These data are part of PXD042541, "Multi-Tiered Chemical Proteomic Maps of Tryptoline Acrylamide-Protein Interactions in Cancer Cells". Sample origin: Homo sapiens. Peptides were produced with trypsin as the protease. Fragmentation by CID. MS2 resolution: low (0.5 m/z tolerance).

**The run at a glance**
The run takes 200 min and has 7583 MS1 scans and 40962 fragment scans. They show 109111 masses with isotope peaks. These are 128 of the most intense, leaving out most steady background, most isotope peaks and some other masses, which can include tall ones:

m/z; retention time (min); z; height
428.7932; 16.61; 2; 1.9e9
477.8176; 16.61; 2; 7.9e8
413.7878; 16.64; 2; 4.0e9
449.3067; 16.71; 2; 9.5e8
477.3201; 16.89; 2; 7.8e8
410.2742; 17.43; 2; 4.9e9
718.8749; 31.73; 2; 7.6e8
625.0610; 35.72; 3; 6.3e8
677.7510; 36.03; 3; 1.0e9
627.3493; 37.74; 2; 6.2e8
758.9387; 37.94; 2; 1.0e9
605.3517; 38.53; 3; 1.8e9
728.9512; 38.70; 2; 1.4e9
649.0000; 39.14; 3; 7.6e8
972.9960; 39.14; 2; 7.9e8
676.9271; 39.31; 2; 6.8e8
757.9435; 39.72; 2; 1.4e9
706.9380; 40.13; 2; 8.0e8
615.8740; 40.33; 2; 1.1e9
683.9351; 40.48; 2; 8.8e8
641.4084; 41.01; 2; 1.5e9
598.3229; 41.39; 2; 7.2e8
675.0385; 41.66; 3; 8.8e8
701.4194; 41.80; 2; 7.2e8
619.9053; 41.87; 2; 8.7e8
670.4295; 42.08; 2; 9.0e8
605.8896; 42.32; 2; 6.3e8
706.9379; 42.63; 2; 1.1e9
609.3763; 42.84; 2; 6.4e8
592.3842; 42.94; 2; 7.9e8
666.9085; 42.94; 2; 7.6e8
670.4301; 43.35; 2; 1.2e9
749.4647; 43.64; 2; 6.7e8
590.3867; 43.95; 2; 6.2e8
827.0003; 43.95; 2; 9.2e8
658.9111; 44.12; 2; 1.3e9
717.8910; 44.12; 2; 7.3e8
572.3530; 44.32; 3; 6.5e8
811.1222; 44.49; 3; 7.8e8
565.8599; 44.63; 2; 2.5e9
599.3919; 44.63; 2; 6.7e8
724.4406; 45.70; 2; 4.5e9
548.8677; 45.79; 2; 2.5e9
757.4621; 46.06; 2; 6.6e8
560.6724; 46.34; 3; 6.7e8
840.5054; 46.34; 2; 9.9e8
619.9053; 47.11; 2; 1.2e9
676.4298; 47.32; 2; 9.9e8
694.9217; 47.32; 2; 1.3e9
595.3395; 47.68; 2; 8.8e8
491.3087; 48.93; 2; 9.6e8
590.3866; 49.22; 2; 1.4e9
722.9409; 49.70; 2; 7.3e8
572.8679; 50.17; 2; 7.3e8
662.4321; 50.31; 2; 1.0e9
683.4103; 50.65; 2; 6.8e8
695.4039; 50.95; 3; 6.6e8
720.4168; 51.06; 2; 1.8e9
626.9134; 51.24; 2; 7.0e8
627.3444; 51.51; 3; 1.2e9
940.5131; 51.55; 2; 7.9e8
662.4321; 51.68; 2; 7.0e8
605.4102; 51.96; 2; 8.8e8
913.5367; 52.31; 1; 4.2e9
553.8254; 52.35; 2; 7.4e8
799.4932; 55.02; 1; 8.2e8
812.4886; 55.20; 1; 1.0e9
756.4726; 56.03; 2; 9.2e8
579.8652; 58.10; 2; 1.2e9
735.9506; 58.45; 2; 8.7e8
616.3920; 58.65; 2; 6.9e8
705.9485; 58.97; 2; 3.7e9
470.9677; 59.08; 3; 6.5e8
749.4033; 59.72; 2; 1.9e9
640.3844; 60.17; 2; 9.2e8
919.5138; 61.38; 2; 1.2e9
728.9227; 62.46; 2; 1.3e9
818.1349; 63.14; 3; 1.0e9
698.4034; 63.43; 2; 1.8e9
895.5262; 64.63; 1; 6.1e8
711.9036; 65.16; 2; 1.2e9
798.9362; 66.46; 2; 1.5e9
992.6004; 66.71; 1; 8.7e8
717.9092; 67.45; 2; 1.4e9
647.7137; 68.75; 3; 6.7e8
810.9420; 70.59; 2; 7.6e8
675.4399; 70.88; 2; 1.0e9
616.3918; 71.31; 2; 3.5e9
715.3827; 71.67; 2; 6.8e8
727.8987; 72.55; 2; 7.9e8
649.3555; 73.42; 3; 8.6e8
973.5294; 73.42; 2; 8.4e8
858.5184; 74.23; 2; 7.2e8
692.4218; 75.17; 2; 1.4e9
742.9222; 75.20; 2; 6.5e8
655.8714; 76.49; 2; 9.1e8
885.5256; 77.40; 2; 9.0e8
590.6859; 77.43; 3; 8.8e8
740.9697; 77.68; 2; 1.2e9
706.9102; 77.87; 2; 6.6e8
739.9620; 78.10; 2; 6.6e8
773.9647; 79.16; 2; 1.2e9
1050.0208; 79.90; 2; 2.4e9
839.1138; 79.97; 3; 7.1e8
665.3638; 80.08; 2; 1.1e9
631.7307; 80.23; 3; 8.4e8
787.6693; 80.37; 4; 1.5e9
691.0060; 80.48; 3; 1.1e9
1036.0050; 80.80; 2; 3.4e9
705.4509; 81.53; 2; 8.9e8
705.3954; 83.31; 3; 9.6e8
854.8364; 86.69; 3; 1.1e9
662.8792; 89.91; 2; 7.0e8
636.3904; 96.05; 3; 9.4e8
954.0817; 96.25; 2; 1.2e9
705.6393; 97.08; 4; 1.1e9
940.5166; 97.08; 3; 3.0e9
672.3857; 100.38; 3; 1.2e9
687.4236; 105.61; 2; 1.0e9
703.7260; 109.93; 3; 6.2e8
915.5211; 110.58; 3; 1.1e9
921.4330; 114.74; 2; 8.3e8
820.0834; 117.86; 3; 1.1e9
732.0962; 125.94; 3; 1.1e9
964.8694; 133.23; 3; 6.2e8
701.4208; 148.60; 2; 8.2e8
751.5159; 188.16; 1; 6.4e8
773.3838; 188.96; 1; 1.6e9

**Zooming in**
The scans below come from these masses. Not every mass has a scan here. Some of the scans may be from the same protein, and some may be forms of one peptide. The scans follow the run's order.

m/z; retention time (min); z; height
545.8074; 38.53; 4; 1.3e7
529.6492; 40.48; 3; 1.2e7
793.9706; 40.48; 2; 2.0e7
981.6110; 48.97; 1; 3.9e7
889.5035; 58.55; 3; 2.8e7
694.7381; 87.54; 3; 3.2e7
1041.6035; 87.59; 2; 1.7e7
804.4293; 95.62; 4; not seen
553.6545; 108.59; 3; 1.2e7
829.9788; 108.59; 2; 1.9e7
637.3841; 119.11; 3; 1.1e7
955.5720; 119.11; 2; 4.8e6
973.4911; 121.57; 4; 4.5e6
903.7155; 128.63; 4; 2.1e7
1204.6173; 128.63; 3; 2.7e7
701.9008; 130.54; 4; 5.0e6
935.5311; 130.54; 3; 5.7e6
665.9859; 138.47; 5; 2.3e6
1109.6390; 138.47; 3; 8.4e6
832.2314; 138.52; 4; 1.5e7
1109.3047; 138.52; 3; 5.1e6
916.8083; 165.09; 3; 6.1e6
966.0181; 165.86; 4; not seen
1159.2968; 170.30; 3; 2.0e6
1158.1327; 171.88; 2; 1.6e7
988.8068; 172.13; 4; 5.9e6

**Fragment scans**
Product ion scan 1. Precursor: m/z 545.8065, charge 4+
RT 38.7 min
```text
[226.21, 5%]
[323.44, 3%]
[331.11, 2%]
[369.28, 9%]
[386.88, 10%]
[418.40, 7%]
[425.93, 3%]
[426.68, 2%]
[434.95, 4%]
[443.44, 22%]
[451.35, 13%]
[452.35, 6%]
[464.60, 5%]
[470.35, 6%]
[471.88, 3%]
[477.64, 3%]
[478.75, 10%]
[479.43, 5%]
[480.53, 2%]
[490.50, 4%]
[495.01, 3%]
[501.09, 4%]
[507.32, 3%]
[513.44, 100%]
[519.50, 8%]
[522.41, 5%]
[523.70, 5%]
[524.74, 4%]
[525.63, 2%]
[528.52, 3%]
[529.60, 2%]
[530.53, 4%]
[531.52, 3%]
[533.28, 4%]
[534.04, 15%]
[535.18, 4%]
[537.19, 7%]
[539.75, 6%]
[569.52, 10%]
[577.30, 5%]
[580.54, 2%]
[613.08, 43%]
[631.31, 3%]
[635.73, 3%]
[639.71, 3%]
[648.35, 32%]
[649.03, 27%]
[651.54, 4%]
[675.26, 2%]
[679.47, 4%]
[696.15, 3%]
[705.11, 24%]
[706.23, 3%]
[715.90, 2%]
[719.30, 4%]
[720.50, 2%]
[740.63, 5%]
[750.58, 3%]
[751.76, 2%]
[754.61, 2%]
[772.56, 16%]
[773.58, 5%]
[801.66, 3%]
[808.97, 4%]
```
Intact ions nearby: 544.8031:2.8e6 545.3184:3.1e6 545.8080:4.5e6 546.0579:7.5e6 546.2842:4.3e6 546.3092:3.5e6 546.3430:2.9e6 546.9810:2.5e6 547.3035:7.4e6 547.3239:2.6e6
Interpreted peaks: y3+ +YIR at 451.35 | y5+ +LD at 679.47
Top hit: (tmtpro)-FPELESLVPNALDYIR [fairly high, 90%]

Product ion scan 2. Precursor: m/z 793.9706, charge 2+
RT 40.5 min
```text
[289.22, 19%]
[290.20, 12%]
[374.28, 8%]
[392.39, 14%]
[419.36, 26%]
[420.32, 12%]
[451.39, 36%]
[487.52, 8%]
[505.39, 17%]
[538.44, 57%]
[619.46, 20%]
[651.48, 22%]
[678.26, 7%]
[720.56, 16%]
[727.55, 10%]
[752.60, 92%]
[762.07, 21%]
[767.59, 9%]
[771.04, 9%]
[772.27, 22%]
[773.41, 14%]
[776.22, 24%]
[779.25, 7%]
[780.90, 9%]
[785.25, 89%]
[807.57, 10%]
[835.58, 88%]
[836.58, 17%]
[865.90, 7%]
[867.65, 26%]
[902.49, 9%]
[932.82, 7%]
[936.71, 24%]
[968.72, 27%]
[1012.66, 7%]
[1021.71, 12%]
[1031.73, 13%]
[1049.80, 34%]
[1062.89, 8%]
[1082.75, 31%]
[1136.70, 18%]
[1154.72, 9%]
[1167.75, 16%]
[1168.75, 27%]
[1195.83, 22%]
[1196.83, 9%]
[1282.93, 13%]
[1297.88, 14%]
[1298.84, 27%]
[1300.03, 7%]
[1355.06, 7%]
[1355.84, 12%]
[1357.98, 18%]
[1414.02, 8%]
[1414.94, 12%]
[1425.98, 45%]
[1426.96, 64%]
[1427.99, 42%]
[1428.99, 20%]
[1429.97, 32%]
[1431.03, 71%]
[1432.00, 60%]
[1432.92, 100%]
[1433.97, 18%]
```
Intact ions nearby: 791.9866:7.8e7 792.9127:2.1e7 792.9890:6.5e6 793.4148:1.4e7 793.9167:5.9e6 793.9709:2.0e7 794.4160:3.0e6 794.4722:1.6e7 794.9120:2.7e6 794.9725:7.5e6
Interpreted peaks: y1+ +K(tmtpro) at 451.39 | y2+ +S at 538.44 | y3+ +L at 651.48 | y4+ +T at 752.60 | y5+ +D at 867.65 | y6+ +T at 968.72 | y7+ +N at 1082.75 | y8+ +I at 1195.83 | b1+ +(tmtpro)-S at 392.39 | b2+ +I at 505.39 | b3+ +N at 619.46 | b4+ +T at 720.56 | b5+ +D at 835.58 | b6+ +T at 936.71 | b7+ +L at 1049.80 | b8+ +S at 1136.70 | b2-H2O+ at 487.52 | b7-H2O+ at 1031.73 | a5+ at 807.57 | a7+ at 1021.71 | p-H2O++ at 785.25 | b5+ M+1 at 836.58 | y8+ M+1 at 1196.83
Top hit: (tmtpro)-SINTDTLSK(tmtpro) [high, 99%]

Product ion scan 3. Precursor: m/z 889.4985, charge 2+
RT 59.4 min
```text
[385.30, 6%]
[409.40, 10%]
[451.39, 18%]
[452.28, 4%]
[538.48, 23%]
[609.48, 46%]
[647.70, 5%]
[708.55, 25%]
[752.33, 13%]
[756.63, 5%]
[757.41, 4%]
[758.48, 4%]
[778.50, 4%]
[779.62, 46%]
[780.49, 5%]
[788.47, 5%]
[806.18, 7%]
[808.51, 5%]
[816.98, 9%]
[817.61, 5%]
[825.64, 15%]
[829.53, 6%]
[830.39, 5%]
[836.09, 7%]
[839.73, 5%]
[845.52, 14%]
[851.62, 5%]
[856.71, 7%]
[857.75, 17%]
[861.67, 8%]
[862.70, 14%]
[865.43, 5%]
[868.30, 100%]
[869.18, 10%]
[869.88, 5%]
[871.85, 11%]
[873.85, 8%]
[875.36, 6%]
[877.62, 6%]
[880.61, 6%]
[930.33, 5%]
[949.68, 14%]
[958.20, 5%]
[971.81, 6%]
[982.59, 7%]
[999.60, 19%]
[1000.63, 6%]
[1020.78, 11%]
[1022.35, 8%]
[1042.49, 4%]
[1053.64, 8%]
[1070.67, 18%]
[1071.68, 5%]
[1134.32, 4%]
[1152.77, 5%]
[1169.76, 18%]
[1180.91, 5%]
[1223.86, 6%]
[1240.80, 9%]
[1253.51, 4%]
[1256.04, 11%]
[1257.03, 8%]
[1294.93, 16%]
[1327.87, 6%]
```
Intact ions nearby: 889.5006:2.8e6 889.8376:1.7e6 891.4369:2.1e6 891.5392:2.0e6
Interpreted peaks: y1+ +K(tmtpro) at 451.39 | y2+ +S at 538.48 | y3+ +A at 609.48 | y4+ +V at 708.55 | y5+ +A at 779.62 | y7+ +GI at 949.68 | y8+ +A at 1020.78 | y9+ +C(cam) at 1180.91 | y10+ +N at 1294.93 | b4+ at 385.30 | b7+ +VNC(cam) at 758.48 | b8+ +A at 829.53 | b10+ +GI at 999.60 | b11+ +A at 1070.67 | b12+ +V at 1169.76 | b13+ +A at 1240.80 | b14+ +S at 1327.87 | b10-NH3+ at 982.59 | b11-NH3+ at 1053.64 | b12-NH3+ at 1152.77 | b13-NH3+ at 1223.86 | p-H2O++ at 880.61 | y1+ M+1 at 452.28 | y5+ M+1 at 780.49 | b10+ M+1 at 1000.63 | b11+ M+1 at 1071.68
Top hit: VDVAVNC(cam)AGIAVASK(tmtpro) [high, 99%]

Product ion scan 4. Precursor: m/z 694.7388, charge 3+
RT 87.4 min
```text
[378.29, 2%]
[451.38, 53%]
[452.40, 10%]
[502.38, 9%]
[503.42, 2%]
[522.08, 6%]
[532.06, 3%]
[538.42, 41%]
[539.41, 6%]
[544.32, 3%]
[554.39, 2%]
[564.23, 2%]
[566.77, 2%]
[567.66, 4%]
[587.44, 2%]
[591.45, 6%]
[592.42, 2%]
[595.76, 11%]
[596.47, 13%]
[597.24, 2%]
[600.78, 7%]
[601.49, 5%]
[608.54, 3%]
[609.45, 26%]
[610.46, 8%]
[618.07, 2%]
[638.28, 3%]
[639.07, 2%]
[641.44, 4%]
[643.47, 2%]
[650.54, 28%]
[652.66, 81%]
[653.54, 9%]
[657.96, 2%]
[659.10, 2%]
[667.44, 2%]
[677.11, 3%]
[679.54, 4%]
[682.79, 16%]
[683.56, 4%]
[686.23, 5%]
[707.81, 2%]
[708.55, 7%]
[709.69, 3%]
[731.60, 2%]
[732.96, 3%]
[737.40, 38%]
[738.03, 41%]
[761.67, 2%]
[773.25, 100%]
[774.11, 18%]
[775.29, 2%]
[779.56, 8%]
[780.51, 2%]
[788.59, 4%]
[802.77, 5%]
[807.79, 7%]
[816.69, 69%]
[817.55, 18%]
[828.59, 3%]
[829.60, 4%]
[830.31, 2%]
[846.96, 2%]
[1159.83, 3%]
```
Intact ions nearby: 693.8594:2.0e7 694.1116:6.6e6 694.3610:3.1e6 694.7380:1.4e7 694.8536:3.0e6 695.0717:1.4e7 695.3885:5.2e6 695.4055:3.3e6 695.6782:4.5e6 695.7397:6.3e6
Relative to scan 3, this peptide measures about 304.21 Da heavier. Recurring here: scan 3's y1+, y2+, y3+, y4+ and y5+.
Interpreted peaks: y1+ +K(tmtpro) at 451.38 | y2+ +S at 538.42 | y3+ +A at 609.45 | y4+ +V at 708.55 | y5+ +A at 779.56 | y12++ at 732.96 | b5+ at 788.59 | b9++ at 595.76 | b10++ +I at 652.66 | b12++ +AV at 737.40 | b13++ +A at 773.25 | b14++ +S at 816.69 | y1+ M+1 at 452.40 | y2+ M+1 at 539.41 | y3+ M+1 at 610.46 | y4+ M+1 at 709.69 | y5+ M+1 at 780.51
Top hit: (tmtpro)-VDVAVNC(cam)AGIAVASK(tmtpro) [high, 99%]

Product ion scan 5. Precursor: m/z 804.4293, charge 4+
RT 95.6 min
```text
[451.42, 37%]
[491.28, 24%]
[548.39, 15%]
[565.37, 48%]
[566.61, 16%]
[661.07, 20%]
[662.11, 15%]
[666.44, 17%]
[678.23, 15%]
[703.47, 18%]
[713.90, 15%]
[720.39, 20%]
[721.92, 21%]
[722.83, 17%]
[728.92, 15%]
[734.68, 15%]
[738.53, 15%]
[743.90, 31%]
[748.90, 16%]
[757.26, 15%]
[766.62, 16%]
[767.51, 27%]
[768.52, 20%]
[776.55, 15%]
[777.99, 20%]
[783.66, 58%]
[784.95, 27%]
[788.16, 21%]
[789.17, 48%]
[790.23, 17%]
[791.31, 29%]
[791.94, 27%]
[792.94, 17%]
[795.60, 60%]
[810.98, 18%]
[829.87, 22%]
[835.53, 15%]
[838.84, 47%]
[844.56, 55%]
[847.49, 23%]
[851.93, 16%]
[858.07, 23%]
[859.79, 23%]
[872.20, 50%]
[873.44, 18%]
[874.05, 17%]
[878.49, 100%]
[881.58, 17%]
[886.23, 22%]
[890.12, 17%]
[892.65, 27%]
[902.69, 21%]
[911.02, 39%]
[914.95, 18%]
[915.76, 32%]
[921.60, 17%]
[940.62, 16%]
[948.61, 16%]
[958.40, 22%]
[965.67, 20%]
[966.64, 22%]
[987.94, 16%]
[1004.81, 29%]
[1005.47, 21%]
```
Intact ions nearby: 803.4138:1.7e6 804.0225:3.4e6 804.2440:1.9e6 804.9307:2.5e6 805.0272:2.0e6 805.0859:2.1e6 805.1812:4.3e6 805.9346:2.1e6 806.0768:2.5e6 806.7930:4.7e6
Interpreted peaks: y1+ +K(tmtpro) at 451.42 | y2+ +N at 565.37 | y3+ +T at 666.44 | y4+ +T at 767.51 | y15++ at 1004.81 | b6++ at 661.07 | b7++ +F at 734.68 | b9++ +C(cam)D at 872.20
Top hit: (tmtpro)-EK(tmtpro)DPEIFC(cam)DPFTSATTTTNK(tmtpro) [fairly high, 90%]

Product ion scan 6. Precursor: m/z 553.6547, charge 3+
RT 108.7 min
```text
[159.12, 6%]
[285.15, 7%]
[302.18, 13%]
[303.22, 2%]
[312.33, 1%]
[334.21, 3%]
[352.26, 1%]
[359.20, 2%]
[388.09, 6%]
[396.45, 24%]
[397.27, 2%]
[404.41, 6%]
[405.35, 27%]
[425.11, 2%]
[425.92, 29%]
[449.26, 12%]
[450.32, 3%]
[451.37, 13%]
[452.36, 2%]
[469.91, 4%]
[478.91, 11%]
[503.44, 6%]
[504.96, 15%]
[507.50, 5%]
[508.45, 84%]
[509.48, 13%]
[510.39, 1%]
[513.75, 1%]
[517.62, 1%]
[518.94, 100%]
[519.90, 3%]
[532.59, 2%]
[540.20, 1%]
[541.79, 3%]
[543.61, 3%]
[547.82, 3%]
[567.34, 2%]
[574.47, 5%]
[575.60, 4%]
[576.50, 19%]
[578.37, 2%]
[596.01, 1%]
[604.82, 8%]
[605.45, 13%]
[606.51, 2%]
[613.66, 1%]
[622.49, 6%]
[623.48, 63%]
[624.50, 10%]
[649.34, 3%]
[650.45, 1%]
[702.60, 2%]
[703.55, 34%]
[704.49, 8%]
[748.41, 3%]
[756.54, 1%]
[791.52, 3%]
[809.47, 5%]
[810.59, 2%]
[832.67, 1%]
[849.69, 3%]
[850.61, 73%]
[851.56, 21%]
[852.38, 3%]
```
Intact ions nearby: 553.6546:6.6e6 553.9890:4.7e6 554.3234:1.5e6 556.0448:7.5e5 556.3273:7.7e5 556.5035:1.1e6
Interpreted peaks: y1+ +K(tmtpro) at 451.37 | y2+ +G at 508.45 | y3+ +D at 623.48 | y4+ +W at 809.47 | y4++ at 405.35 | y5++ +F at 478.91 | y6++ +E at 543.61 | b1+ +(tmtpro)-V at 404.41 | b2+ +V at 503.44 | b3+ +A at 574.47 | b4+ +E at 703.55 | b5+ +F at 850.61 | b5++ at 425.92 | b6++ +W at 518.94 | b7++ +D at 576.50 | b8++ +G at 604.82 | y4-H2O+ at 791.52 | y4-H2O++ at 396.45 | immonium W at 159.12 | y1+ M+1 at 452.36 | y2+ M+1 at 509.48 | y3+ M+1 at 624.50 | b4+ M+1 at 704.49 | y4+ M+1 at 810.59 | b5+ M+1 at 851.56
Top hit: (tmtpro)-VVAEFWDGK(tmtpro) [high, 99%]

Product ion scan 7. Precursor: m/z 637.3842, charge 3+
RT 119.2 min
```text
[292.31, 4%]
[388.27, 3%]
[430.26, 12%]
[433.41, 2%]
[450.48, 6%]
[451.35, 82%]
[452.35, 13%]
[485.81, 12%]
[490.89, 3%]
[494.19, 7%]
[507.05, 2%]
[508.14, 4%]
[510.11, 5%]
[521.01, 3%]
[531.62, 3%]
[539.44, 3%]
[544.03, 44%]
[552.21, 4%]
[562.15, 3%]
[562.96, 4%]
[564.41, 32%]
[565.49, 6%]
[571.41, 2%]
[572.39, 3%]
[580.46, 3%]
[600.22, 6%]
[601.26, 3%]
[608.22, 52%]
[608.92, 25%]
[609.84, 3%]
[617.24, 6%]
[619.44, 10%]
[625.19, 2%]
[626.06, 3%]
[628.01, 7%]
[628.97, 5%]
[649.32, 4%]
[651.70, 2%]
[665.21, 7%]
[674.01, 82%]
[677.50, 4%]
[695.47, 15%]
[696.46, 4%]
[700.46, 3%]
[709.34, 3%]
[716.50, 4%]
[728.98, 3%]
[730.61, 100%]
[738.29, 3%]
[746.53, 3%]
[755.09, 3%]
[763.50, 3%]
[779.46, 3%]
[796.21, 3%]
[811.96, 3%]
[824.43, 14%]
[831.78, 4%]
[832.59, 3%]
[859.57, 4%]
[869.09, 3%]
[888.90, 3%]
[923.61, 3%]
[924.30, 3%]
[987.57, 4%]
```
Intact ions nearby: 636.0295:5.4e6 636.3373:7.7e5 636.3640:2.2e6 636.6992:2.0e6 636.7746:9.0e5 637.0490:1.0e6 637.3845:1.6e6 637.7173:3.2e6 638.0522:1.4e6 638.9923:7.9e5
Interpreted peaks: y1+ +K(tmtpro) at 451.35 | y2+ +I at 564.41 | y3+ +M at 695.47 | y4+ +E at 824.43 | y5+ +V at 923.61 | b4+ at 746.53 | b5+ +L at 859.57 | b5++ at 430.26 | b6+ +Q at 987.57 | b7++ +V at 544.03 | b8++ +E at 608.22 | b9++ +M at 674.01 | b10++ +I at 730.61 | y1+ M+1 at 452.35 | y2+ M+1 at 565.49 | y3+ M+1 at 696.46
Top hit: (tmtpro)-DIVNLQVEMIK(tmtpro) [high, 99%]

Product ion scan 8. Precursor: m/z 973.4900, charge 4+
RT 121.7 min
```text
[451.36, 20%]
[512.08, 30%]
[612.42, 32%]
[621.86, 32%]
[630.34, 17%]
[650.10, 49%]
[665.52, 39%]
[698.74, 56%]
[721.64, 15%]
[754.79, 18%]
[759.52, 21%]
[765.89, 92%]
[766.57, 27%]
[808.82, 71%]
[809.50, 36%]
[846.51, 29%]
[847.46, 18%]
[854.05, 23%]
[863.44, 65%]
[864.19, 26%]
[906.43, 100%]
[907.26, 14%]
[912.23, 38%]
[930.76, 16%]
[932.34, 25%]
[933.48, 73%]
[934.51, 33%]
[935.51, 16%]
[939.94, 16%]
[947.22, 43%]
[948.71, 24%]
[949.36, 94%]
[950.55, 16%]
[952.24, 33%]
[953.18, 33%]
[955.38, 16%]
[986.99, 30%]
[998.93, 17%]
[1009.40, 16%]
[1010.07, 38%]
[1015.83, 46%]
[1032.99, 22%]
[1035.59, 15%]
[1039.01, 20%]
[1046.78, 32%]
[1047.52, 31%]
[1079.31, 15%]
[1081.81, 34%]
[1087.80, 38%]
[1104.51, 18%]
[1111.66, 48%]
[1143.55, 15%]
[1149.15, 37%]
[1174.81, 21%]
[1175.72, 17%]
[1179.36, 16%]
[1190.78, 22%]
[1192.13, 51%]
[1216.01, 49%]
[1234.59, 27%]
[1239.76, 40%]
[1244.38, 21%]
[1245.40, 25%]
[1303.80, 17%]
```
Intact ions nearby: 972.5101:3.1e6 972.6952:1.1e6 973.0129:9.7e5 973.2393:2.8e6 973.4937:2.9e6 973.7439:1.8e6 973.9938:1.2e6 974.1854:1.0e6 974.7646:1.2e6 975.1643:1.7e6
Interpreted peaks: y6+ at 630.34 | y7+ +E at 759.52 | y8+ +S at 846.51 | y9+ +S at 933.48 | y10+ +L at 1046.78 | y11+ +Q at 1174.81 | y12+ +E at 1303.80 | y17++ at 949.36 | y20++ +GHM at 1111.66 | b4++ at 512.08 | b6++ +EF at 650.10 | b11++ at 932.34 | b15+++ at 765.89 | b18+++ +EYE at 906.43 | b21+++ +QLS at 1015.83 | b23+++ +SE at 1087.80 | b25+++ +AL at 1149.15 | b10++ or b17+++ at 863.44 | y8+ M+1 at 847.46 | y9+ M+1 at 934.51 | y11+ M+1 at 1175.72
Top hit: (tmtpro)-AK(tmtpro)VDEFPLC(cam)GHMVSDEYEQLSSEALEAAR selected as M+1 [low, 60%] or (tmtpro)-AK(tmtpro)VDEFPLC(cam)GHMVSDEYEQ(deam)LSSEALEAAR [very low, 15%]

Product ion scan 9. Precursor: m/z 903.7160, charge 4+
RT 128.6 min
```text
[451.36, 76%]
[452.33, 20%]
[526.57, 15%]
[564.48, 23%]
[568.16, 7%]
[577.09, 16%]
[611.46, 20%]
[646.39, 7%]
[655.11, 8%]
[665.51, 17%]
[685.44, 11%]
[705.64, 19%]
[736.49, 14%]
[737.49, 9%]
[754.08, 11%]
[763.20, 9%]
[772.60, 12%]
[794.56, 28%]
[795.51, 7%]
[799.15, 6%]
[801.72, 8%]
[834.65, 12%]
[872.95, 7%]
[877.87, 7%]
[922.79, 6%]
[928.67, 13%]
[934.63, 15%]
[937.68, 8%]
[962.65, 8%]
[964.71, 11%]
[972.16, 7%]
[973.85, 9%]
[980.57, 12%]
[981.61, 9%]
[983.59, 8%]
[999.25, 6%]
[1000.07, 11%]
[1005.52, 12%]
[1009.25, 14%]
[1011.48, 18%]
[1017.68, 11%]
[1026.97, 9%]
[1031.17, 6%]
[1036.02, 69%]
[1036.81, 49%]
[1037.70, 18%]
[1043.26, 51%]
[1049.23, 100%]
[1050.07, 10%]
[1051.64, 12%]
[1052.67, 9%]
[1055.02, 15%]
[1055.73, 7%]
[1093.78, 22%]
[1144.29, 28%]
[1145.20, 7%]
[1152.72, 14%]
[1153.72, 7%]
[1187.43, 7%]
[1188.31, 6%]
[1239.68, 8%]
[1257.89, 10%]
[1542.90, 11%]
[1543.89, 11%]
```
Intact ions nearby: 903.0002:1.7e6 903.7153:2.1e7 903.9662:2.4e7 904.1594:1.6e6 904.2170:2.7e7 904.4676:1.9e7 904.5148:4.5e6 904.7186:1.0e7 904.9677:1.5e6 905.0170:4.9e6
Interpreted peaks: y1+ +K(tmtpro) at 451.36 | y2+ +L at 564.48 | y3+ +T at 665.51 | y4+ +E at 794.56 | y12++ at 799.15 | y13++ +A at 834.65 | y17++ at 1036.02 | y20++ +STD at 1187.43 | b4+ at 736.49 | b7+ +PFA at 1051.64 | b8+ +T at 1152.72 | b9+ +S at 1239.68 | b12+ +STD at 1542.90 | b15++ +PFS at 937.68 | b15-H2O++ at 928.67 | y6-H2O+ or b6-H2O+ at 962.65 | b6+ or y6+ at 980.57 | y1+ M+1 at 452.33 | b4+ M+1 at 737.49 | y4+ M+1 at 795.51 | b7+ M+1 at 1052.67 | b8+ M+1 at 1153.72 | b12+ M+1 at 1543.89
Top hit: (tmtpro)-QSTDPFATSSTDPFSAANNSSITSVETLK(tmtpro) [fairly high, 90%]

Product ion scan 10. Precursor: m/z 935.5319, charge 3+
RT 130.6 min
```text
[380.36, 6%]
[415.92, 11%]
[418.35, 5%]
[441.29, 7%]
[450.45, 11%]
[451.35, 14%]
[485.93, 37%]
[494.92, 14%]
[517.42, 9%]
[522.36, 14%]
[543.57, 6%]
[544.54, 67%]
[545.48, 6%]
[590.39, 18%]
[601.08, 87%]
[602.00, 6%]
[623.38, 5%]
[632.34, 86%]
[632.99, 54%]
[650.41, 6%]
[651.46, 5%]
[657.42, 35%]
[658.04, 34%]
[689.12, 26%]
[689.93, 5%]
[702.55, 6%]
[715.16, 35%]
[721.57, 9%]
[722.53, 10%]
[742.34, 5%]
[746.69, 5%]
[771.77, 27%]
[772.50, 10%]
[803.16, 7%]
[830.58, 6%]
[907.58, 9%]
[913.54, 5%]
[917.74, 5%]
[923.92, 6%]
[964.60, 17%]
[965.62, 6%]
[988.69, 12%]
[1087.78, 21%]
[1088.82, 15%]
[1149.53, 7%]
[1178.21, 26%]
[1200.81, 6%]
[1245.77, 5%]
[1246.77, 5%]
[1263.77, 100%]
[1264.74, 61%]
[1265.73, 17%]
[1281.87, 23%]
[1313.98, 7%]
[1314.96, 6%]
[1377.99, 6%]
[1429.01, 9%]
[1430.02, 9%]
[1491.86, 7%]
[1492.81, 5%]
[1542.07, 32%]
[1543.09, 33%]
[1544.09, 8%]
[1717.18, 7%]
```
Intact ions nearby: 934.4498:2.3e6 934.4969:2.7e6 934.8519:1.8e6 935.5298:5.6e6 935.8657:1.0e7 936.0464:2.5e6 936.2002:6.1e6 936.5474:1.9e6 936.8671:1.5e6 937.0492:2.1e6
Interpreted peaks: y1+ +K(tmtpro) at 451.35 | y2+ +A at 522.36 | y3+ +Q at 650.41 | y4+ +A at 721.57 | y6+ +GE at 907.58 | y7+ +G at 964.60 | y10+ +PN(deam)S at 1263.77 | y10++ at 632.34 | y11++ +L at 689.12 | y12+ +D at 1491.86 | y12++ at 746.69 | y13++ +L at 803.16 | b1+ +(tmtpro)-L at 418.35 | b2+ +V at 517.42 | b4+ +GQ at 702.55 | b5++ +G at 380.36 | b6+ +A at 830.58 | b6++ at 415.92 | b7+ +S at 917.74 | b8+ +A at 988.69 | b8++ at 494.92 | b9+ +V at 1087.78 | b9++ at 544.54 | b10+ +L at 1200.81 | b10++ at 601.08 | b11+ +L at 1313.98 | b11++ at 657.42 | b12+ +D at 1429.01 | b12++ at 715.16 | b13+ +L at 1542.07 | b13++ at 771.77 | y10-H2O+ at 1245.77 | y7+ M+1 at 965.62 | b9+ M+1 at 1088.82 | y10+ M+1 at 1264.74 | b11+ M+1 at 1314.96 | b12+ M+1 at 1430.02 | y12+ M+1 at 1492.81 | b13+ M+1 at 1543.09
Top hit: (tmtpro)-LVGQGASAVLLDLPN(deam)SGGEAQAK(tmtpro) [fairly high, 90%]

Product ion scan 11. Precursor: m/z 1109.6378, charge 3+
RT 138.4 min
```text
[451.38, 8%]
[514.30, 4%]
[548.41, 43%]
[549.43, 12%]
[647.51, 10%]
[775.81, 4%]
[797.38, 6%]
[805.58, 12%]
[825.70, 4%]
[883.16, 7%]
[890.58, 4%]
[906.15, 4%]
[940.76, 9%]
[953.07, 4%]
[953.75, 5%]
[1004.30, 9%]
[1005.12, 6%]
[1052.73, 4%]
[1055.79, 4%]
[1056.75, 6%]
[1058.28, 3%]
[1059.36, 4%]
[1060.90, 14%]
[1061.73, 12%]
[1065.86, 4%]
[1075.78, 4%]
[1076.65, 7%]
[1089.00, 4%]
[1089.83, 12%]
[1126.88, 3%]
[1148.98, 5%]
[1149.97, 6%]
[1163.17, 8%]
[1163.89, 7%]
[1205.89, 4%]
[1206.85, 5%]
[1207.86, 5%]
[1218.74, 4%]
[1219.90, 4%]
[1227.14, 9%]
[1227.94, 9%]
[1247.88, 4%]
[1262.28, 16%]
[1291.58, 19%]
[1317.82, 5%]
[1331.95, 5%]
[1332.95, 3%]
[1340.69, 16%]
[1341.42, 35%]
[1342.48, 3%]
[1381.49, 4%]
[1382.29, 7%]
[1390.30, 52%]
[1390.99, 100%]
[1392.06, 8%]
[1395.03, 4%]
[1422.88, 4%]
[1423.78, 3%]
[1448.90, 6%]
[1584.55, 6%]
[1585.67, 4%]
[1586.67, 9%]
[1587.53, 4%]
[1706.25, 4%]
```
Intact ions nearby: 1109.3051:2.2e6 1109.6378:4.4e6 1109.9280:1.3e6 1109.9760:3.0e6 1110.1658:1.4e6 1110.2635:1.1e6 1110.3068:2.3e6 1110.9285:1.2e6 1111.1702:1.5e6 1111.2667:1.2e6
Interpreted peaks: y1+ +K(tmtpro) at 451.38 | y2+ +P at 548.41 | y3+ +V at 647.51 | y8+ at 1206.85 | y10+ +EL at 1448.90 | b9++ at 825.70 | b10++ +D at 883.16 | b12++ +NE at 1004.30 | b13++ +L at 1060.90 | b14++ +G at 1089.83 | b15++ +F at 1163.17 | b16++ +Q at 1227.14 | b17++ +Q at 1291.58 | b18++ +V at 1340.69 | b19++ +V at 1390.30 | y2+ M+1 at 549.43 | y8+ M+1 at 1207.86
Top hit: (tmtpro)-K(tmtpro)VEDVQ(deam)ELVDNELGFQQVVPK(tmtpro) [fairly high, 85%] or (tmtpro)-K(tmtpro)VEDVQELVDN(deam)ELGFQQVVPK(tmtpro) [very low, 5%]

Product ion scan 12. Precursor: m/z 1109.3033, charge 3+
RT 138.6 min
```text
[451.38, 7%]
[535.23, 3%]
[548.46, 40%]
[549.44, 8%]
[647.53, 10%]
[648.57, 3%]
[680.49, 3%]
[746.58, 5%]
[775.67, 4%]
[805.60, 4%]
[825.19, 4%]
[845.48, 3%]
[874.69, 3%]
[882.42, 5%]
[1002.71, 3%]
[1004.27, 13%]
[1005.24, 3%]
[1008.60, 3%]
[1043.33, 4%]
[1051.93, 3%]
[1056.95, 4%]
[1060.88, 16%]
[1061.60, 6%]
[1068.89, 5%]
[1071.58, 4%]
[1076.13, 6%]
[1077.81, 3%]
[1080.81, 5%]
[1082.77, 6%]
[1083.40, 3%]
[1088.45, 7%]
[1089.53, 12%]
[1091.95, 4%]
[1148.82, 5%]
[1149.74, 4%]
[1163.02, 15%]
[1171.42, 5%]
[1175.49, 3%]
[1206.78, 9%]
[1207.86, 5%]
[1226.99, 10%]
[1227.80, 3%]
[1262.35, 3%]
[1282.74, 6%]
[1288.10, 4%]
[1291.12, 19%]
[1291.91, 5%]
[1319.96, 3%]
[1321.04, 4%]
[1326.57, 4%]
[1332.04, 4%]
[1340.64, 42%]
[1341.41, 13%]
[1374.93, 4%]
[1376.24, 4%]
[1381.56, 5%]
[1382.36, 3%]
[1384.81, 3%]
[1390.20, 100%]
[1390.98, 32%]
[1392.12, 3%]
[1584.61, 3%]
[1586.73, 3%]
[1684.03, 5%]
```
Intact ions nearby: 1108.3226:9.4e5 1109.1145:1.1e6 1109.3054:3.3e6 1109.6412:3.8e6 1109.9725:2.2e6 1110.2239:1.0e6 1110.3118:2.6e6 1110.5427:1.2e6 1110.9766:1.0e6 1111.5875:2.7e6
Compared with scan 11, the neutral mass is about 1.00 Da lighter. The peaks in common include scan 11's b16++, b17++, b18++, b19++, y1+, y2+, y3+ and y8+.
Interpreted peaks: y1+ +K(tmtpro) at 451.38 | y2+ +P at 548.46 | y3+ +V at 647.53 | y4+ +V at 746.58 | y5+ +Q at 874.69 | y6+ +Q at 1002.71 | y8+ +GF at 1206.78 | y9+ +L at 1319.96 | b9++ at 825.19 | b12++ +DNE at 1004.27 | b13++ +L at 1060.88 | b14++ +G at 1089.53 | b15++ +F at 1163.02 | b16++ +Q at 1226.99 | b17++ +Q at 1291.12 | b18++ +V at 1340.64 | b19++ +V at 1390.20 | y2+ M+1 at 549.44 | y3+ M+1 at 648.57 | y8+ M+1 at 1207.86
Top hit: (tmtpro)-K(tmtpro)VEDVQELVDNELGFQQVVPK(tmtpro) [high, 99%]

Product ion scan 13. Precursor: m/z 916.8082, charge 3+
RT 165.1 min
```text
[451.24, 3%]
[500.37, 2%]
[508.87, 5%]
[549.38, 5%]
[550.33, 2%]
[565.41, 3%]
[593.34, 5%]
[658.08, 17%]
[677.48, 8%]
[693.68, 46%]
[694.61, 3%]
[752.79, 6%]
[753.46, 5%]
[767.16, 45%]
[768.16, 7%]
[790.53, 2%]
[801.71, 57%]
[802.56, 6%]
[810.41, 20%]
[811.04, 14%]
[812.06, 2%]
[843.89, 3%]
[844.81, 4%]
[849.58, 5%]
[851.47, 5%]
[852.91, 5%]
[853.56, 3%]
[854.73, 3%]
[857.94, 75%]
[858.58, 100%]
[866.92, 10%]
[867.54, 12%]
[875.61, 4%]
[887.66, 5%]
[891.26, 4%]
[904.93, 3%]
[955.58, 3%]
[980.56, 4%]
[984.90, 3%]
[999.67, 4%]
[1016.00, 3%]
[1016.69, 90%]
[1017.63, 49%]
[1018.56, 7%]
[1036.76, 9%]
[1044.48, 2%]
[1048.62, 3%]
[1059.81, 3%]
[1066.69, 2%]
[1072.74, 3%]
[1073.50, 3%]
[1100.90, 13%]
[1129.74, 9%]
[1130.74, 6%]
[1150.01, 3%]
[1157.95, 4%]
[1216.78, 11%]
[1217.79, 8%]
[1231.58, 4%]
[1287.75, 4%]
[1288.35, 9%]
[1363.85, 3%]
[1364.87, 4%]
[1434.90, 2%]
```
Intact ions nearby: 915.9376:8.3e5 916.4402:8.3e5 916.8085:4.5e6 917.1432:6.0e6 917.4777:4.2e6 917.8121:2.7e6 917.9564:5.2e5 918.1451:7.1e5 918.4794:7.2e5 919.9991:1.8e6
Interpreted peaks: y4+ at 549.38 | y5+ +Q at 677.48 | y6+ +L at 790.53 | y8+ +PE at 1016.69 | y9+ +L at 1129.74 | y10+ +S at 1216.78 | y11+ +F at 1363.85 | y12+ +A at 1434.90 | y14++ +WE at 875.61 | b8++ at 658.08 | b9++ +A at 693.68 | b10++ +F at 767.16 | b11++ +S at 810.41 | b15++ at 1036.76 | b16++ +Q at 1100.90 | b19++ +NFL at 1287.75 | b11-H2O++ at 801.71 | b12-H2O++ at 857.94 | y8+ M+1 at 1017.63 | y9+ M+1 at 1130.74 | y10+ M+1 at 1217.79
Top hit: (tmtpro)-EHEIGEWEAFSLPELQNFLR [high, 99%]

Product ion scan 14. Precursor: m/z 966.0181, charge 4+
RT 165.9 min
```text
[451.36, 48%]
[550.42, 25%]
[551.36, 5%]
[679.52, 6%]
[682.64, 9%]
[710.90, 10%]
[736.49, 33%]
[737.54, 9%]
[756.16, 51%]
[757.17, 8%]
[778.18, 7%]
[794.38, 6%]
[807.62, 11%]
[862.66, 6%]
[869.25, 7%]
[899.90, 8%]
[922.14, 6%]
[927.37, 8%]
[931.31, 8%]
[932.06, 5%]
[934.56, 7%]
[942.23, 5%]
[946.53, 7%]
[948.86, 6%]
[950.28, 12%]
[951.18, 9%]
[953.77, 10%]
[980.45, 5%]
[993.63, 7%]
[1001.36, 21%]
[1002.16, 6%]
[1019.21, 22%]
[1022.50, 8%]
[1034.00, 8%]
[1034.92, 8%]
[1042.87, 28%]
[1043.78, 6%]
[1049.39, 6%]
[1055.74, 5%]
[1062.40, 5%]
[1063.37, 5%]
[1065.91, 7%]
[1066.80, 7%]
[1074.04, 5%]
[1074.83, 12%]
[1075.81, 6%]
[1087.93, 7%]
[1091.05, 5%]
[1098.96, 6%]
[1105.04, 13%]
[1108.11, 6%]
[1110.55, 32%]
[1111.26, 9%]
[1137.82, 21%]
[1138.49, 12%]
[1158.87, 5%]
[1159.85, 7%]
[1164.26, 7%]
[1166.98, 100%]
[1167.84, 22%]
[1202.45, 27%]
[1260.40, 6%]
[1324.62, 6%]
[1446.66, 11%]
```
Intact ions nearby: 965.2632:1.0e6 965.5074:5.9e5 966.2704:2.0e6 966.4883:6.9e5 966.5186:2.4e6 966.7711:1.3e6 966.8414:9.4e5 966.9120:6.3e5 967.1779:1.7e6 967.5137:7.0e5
Interpreted peaks: y1+ +K(tmtpro) at 451.36 | y2+ +V at 550.42 | y3+ +E at 679.52 | y4+ +G at 736.49 | y5+ +A at 807.62 | y14++ at 931.31 | y16++ +YT at 1063.37 | b7++ at 682.64 | b8++ +F at 756.16 | b10++ +PE at 869.25 | b12++ +YT at 1001.36 | b13++ +F at 1074.83 | b14++ +A at 1110.55 | b15++ +I at 1166.98 | b16++ +A at 1202.45 | b20++ at 1446.66 | y2+ M+1 at 551.36 | y4+ M+1 at 737.54
Top hit: (tmtpro)-VLEVAK(tmtpro)DFPEYTFAIADEEDYAGEVK(tmtpro) [high, 99%]

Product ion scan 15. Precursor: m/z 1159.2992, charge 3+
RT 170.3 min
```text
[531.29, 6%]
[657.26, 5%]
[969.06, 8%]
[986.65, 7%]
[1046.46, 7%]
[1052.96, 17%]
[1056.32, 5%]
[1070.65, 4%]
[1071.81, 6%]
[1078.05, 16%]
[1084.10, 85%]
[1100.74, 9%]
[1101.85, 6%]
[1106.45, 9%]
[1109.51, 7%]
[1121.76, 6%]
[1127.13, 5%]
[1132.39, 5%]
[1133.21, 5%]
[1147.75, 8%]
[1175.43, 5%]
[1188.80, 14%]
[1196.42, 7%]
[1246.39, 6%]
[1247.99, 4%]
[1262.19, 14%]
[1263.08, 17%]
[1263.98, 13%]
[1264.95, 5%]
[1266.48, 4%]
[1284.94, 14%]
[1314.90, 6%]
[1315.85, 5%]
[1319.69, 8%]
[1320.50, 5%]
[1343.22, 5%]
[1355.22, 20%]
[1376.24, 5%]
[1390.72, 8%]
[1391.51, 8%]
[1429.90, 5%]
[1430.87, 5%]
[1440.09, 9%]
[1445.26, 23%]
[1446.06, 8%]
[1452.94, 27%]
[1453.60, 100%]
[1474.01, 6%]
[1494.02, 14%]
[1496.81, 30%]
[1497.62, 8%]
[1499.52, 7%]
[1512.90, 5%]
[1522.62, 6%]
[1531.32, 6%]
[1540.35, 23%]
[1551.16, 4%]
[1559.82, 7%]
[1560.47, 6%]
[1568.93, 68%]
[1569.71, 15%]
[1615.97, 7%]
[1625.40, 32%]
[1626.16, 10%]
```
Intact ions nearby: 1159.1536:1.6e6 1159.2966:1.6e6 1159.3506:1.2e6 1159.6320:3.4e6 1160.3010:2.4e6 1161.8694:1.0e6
Interpreted peaks: y4+ at 531.29 | y8+ at 986.65 | y11+ +TLN at 1314.90 | y12+ +D at 1429.90 | y15++ +K(tmtpro)EL at 1052.96 | y19++ at 1262.19 | y20++ +D at 1319.69 | y21++ +A at 1355.22 | y23++ +PV at 1452.94 | y23+++ at 969.06 | b19++ at 1132.39 | y9+ or y16-NH3++ at 1100.74 | y11+ M+1 at 1315.85 | y12+ M+1 at 1430.87
Top hit: NIIGSSPVADFSAIK(tmtpro)ELDTLNNEIVDLQR [high, 99%]

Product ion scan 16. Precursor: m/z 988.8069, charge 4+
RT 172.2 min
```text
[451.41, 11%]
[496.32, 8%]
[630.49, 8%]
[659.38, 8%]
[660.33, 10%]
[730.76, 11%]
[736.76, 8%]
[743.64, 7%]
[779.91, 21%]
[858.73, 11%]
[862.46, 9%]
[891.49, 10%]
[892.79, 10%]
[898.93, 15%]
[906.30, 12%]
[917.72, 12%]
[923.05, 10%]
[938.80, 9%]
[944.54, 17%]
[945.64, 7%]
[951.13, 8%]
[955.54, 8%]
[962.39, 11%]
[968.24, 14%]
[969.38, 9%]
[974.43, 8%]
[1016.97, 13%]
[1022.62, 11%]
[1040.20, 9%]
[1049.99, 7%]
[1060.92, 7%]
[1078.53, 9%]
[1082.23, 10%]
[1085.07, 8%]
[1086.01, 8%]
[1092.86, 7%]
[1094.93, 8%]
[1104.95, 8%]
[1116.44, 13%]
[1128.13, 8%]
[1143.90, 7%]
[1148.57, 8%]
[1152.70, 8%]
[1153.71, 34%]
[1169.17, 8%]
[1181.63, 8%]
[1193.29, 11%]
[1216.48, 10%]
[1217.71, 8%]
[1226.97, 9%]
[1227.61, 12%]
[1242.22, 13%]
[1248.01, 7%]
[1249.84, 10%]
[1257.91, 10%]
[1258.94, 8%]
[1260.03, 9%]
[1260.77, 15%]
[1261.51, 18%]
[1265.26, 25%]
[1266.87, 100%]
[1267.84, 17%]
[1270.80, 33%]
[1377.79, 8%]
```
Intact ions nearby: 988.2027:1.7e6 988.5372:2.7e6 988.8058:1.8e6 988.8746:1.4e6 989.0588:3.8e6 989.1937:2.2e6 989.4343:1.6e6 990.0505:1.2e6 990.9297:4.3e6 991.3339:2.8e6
Interpreted peaks: y12++ at 1040.20 | y13+++ +Q at 736.76 | y14++ +E at 1169.17 | b3+ +(tmtpro)-QQV at 660.33 | b24+++ at 1260.03
Top hit: (tmtpro)-QQVQELLDELDEQK(tmtpro)AQLEEQLK(tmtpro)EVR selected as M+1 [very low, 35%]

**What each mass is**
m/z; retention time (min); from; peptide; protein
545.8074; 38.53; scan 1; (tmtpro)-FPELESLVPNALDYIR; PRPF31
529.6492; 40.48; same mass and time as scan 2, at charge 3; (tmtpro)-SINTDTLSK(tmtpro); NEDD1
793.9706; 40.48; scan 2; (tmtpro)-SINTDTLSK(tmtpro); NEDD1
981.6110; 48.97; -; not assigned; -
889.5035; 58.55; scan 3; VDVAVNC(cam)AGIAVASK(tmtpro); HSD17B10
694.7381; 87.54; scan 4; (tmtpro)-VDVAVNC(cam)AGIAVASK(tmtpro); HSD17B10
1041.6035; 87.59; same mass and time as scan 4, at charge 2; (tmtpro)-VDVAVNC(cam)AGIAVASK(tmtpro); HSD17B10
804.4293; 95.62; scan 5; (tmtpro)-EK(tmtpro)DPEIFC(cam)DPFTSATTTTNK(tmtpro); EPS15
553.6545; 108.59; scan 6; (tmtpro)-VVAEFWDGK(tmtpro); ESCO2
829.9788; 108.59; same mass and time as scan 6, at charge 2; (tmtpro)-VVAEFWDGK(tmtpro); ESCO2
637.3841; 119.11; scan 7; (tmtpro)-DIVNLQVEMIK(tmtpro); NEDD1
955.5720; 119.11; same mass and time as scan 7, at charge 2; (tmtpro)-DIVNLQVEMIK(tmtpro); NEDD1
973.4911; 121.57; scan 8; (tmtpro)-AK(tmtpro)VDEFPLC(cam)GHMVSDEYEQLSSEALEAAR selected as M+1 (uncertain); RPL10, if the peptide is right
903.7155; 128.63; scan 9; (tmtpro)-QSTDPFATSSTDPFSAANNSSITSVETLK(tmtpro); EPS15
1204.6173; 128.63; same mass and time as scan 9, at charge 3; (tmtpro)-QSTDPFATSSTDPFSAANNSSITSVETLK(tmtpro); EPS15
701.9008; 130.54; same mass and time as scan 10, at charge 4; (tmtpro)-LVGQGASAVLLDLPN(deam)SGGEAQAK(tmtpro); HSD17B10
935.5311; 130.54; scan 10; (tmtpro)-LVGQGASAVLLDLPN(deam)SGGEAQAK(tmtpro); HSD17B10
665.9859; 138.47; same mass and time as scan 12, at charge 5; (tmtpro)-K(tmtpro)VEDVQELVDNELGFQQVVPK(tmtpro); ESCO2
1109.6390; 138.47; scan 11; (tmtpro)-K(tmtpro)VEDVQ(deam)ELVDNELGFQQVVPK(tmtpro) (site uncertain); ESCO2
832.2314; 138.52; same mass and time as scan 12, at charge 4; (tmtpro)-K(tmtpro)VEDVQELVDNELGFQQVVPK(tmtpro); ESCO2
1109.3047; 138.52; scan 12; (tmtpro)-K(tmtpro)VEDVQELVDNELGFQQVVPK(tmtpro); ESCO2
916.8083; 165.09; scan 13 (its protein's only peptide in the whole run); (tmtpro)-EHEIGEWEAFSLPELQNFLR; RASSF3 (rests on one peptide)
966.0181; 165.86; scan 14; (tmtpro)-VLEVAK(tmtpro)DFPEYTFAIADEEDYAGEVK(tmtpro); PDIA4
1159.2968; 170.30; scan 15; NIIGSSPVADFSAIK(tmtpro)ELDTLNNEIVDLQR; EPS15
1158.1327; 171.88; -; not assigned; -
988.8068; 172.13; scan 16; (tmtpro)-QQVQELLDELDEQK(tmtpro)AQLEEQLK(tmtpro)EVR selected as M+1 (only a guess); EPS15, if the peptide is right

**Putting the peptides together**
- Scans 2 and 7: 2 peptides of Protein NEDD1 (NEDD1, Q8NHV4). These scans cover residues 377-385 and 610-620 of its 660 residues.
- Scans 3, 4 and 10: 2 peptides of 3-hydroxyacyl-CoA dehydrogenase type-2 (HSD17B10, Q99714). These scans cover residues 30-52 and 85-99 of its 261 residues.
- Scans 5, 9 and 15: 3 peptides of Epidermal growth factor receptor substrate 15 (EPS15, P42566). These scans cover residues 319-347, 661-689 and 817-836 of its 896 residues. Scan 16 may belong here too.
- Scans 6, 11 and 12: 2 peptides of N-acetyltransferase ESCO2 (ESCO2, Q56NI9). These scans cover residues 428-436 and 451-471 of its 601 residues.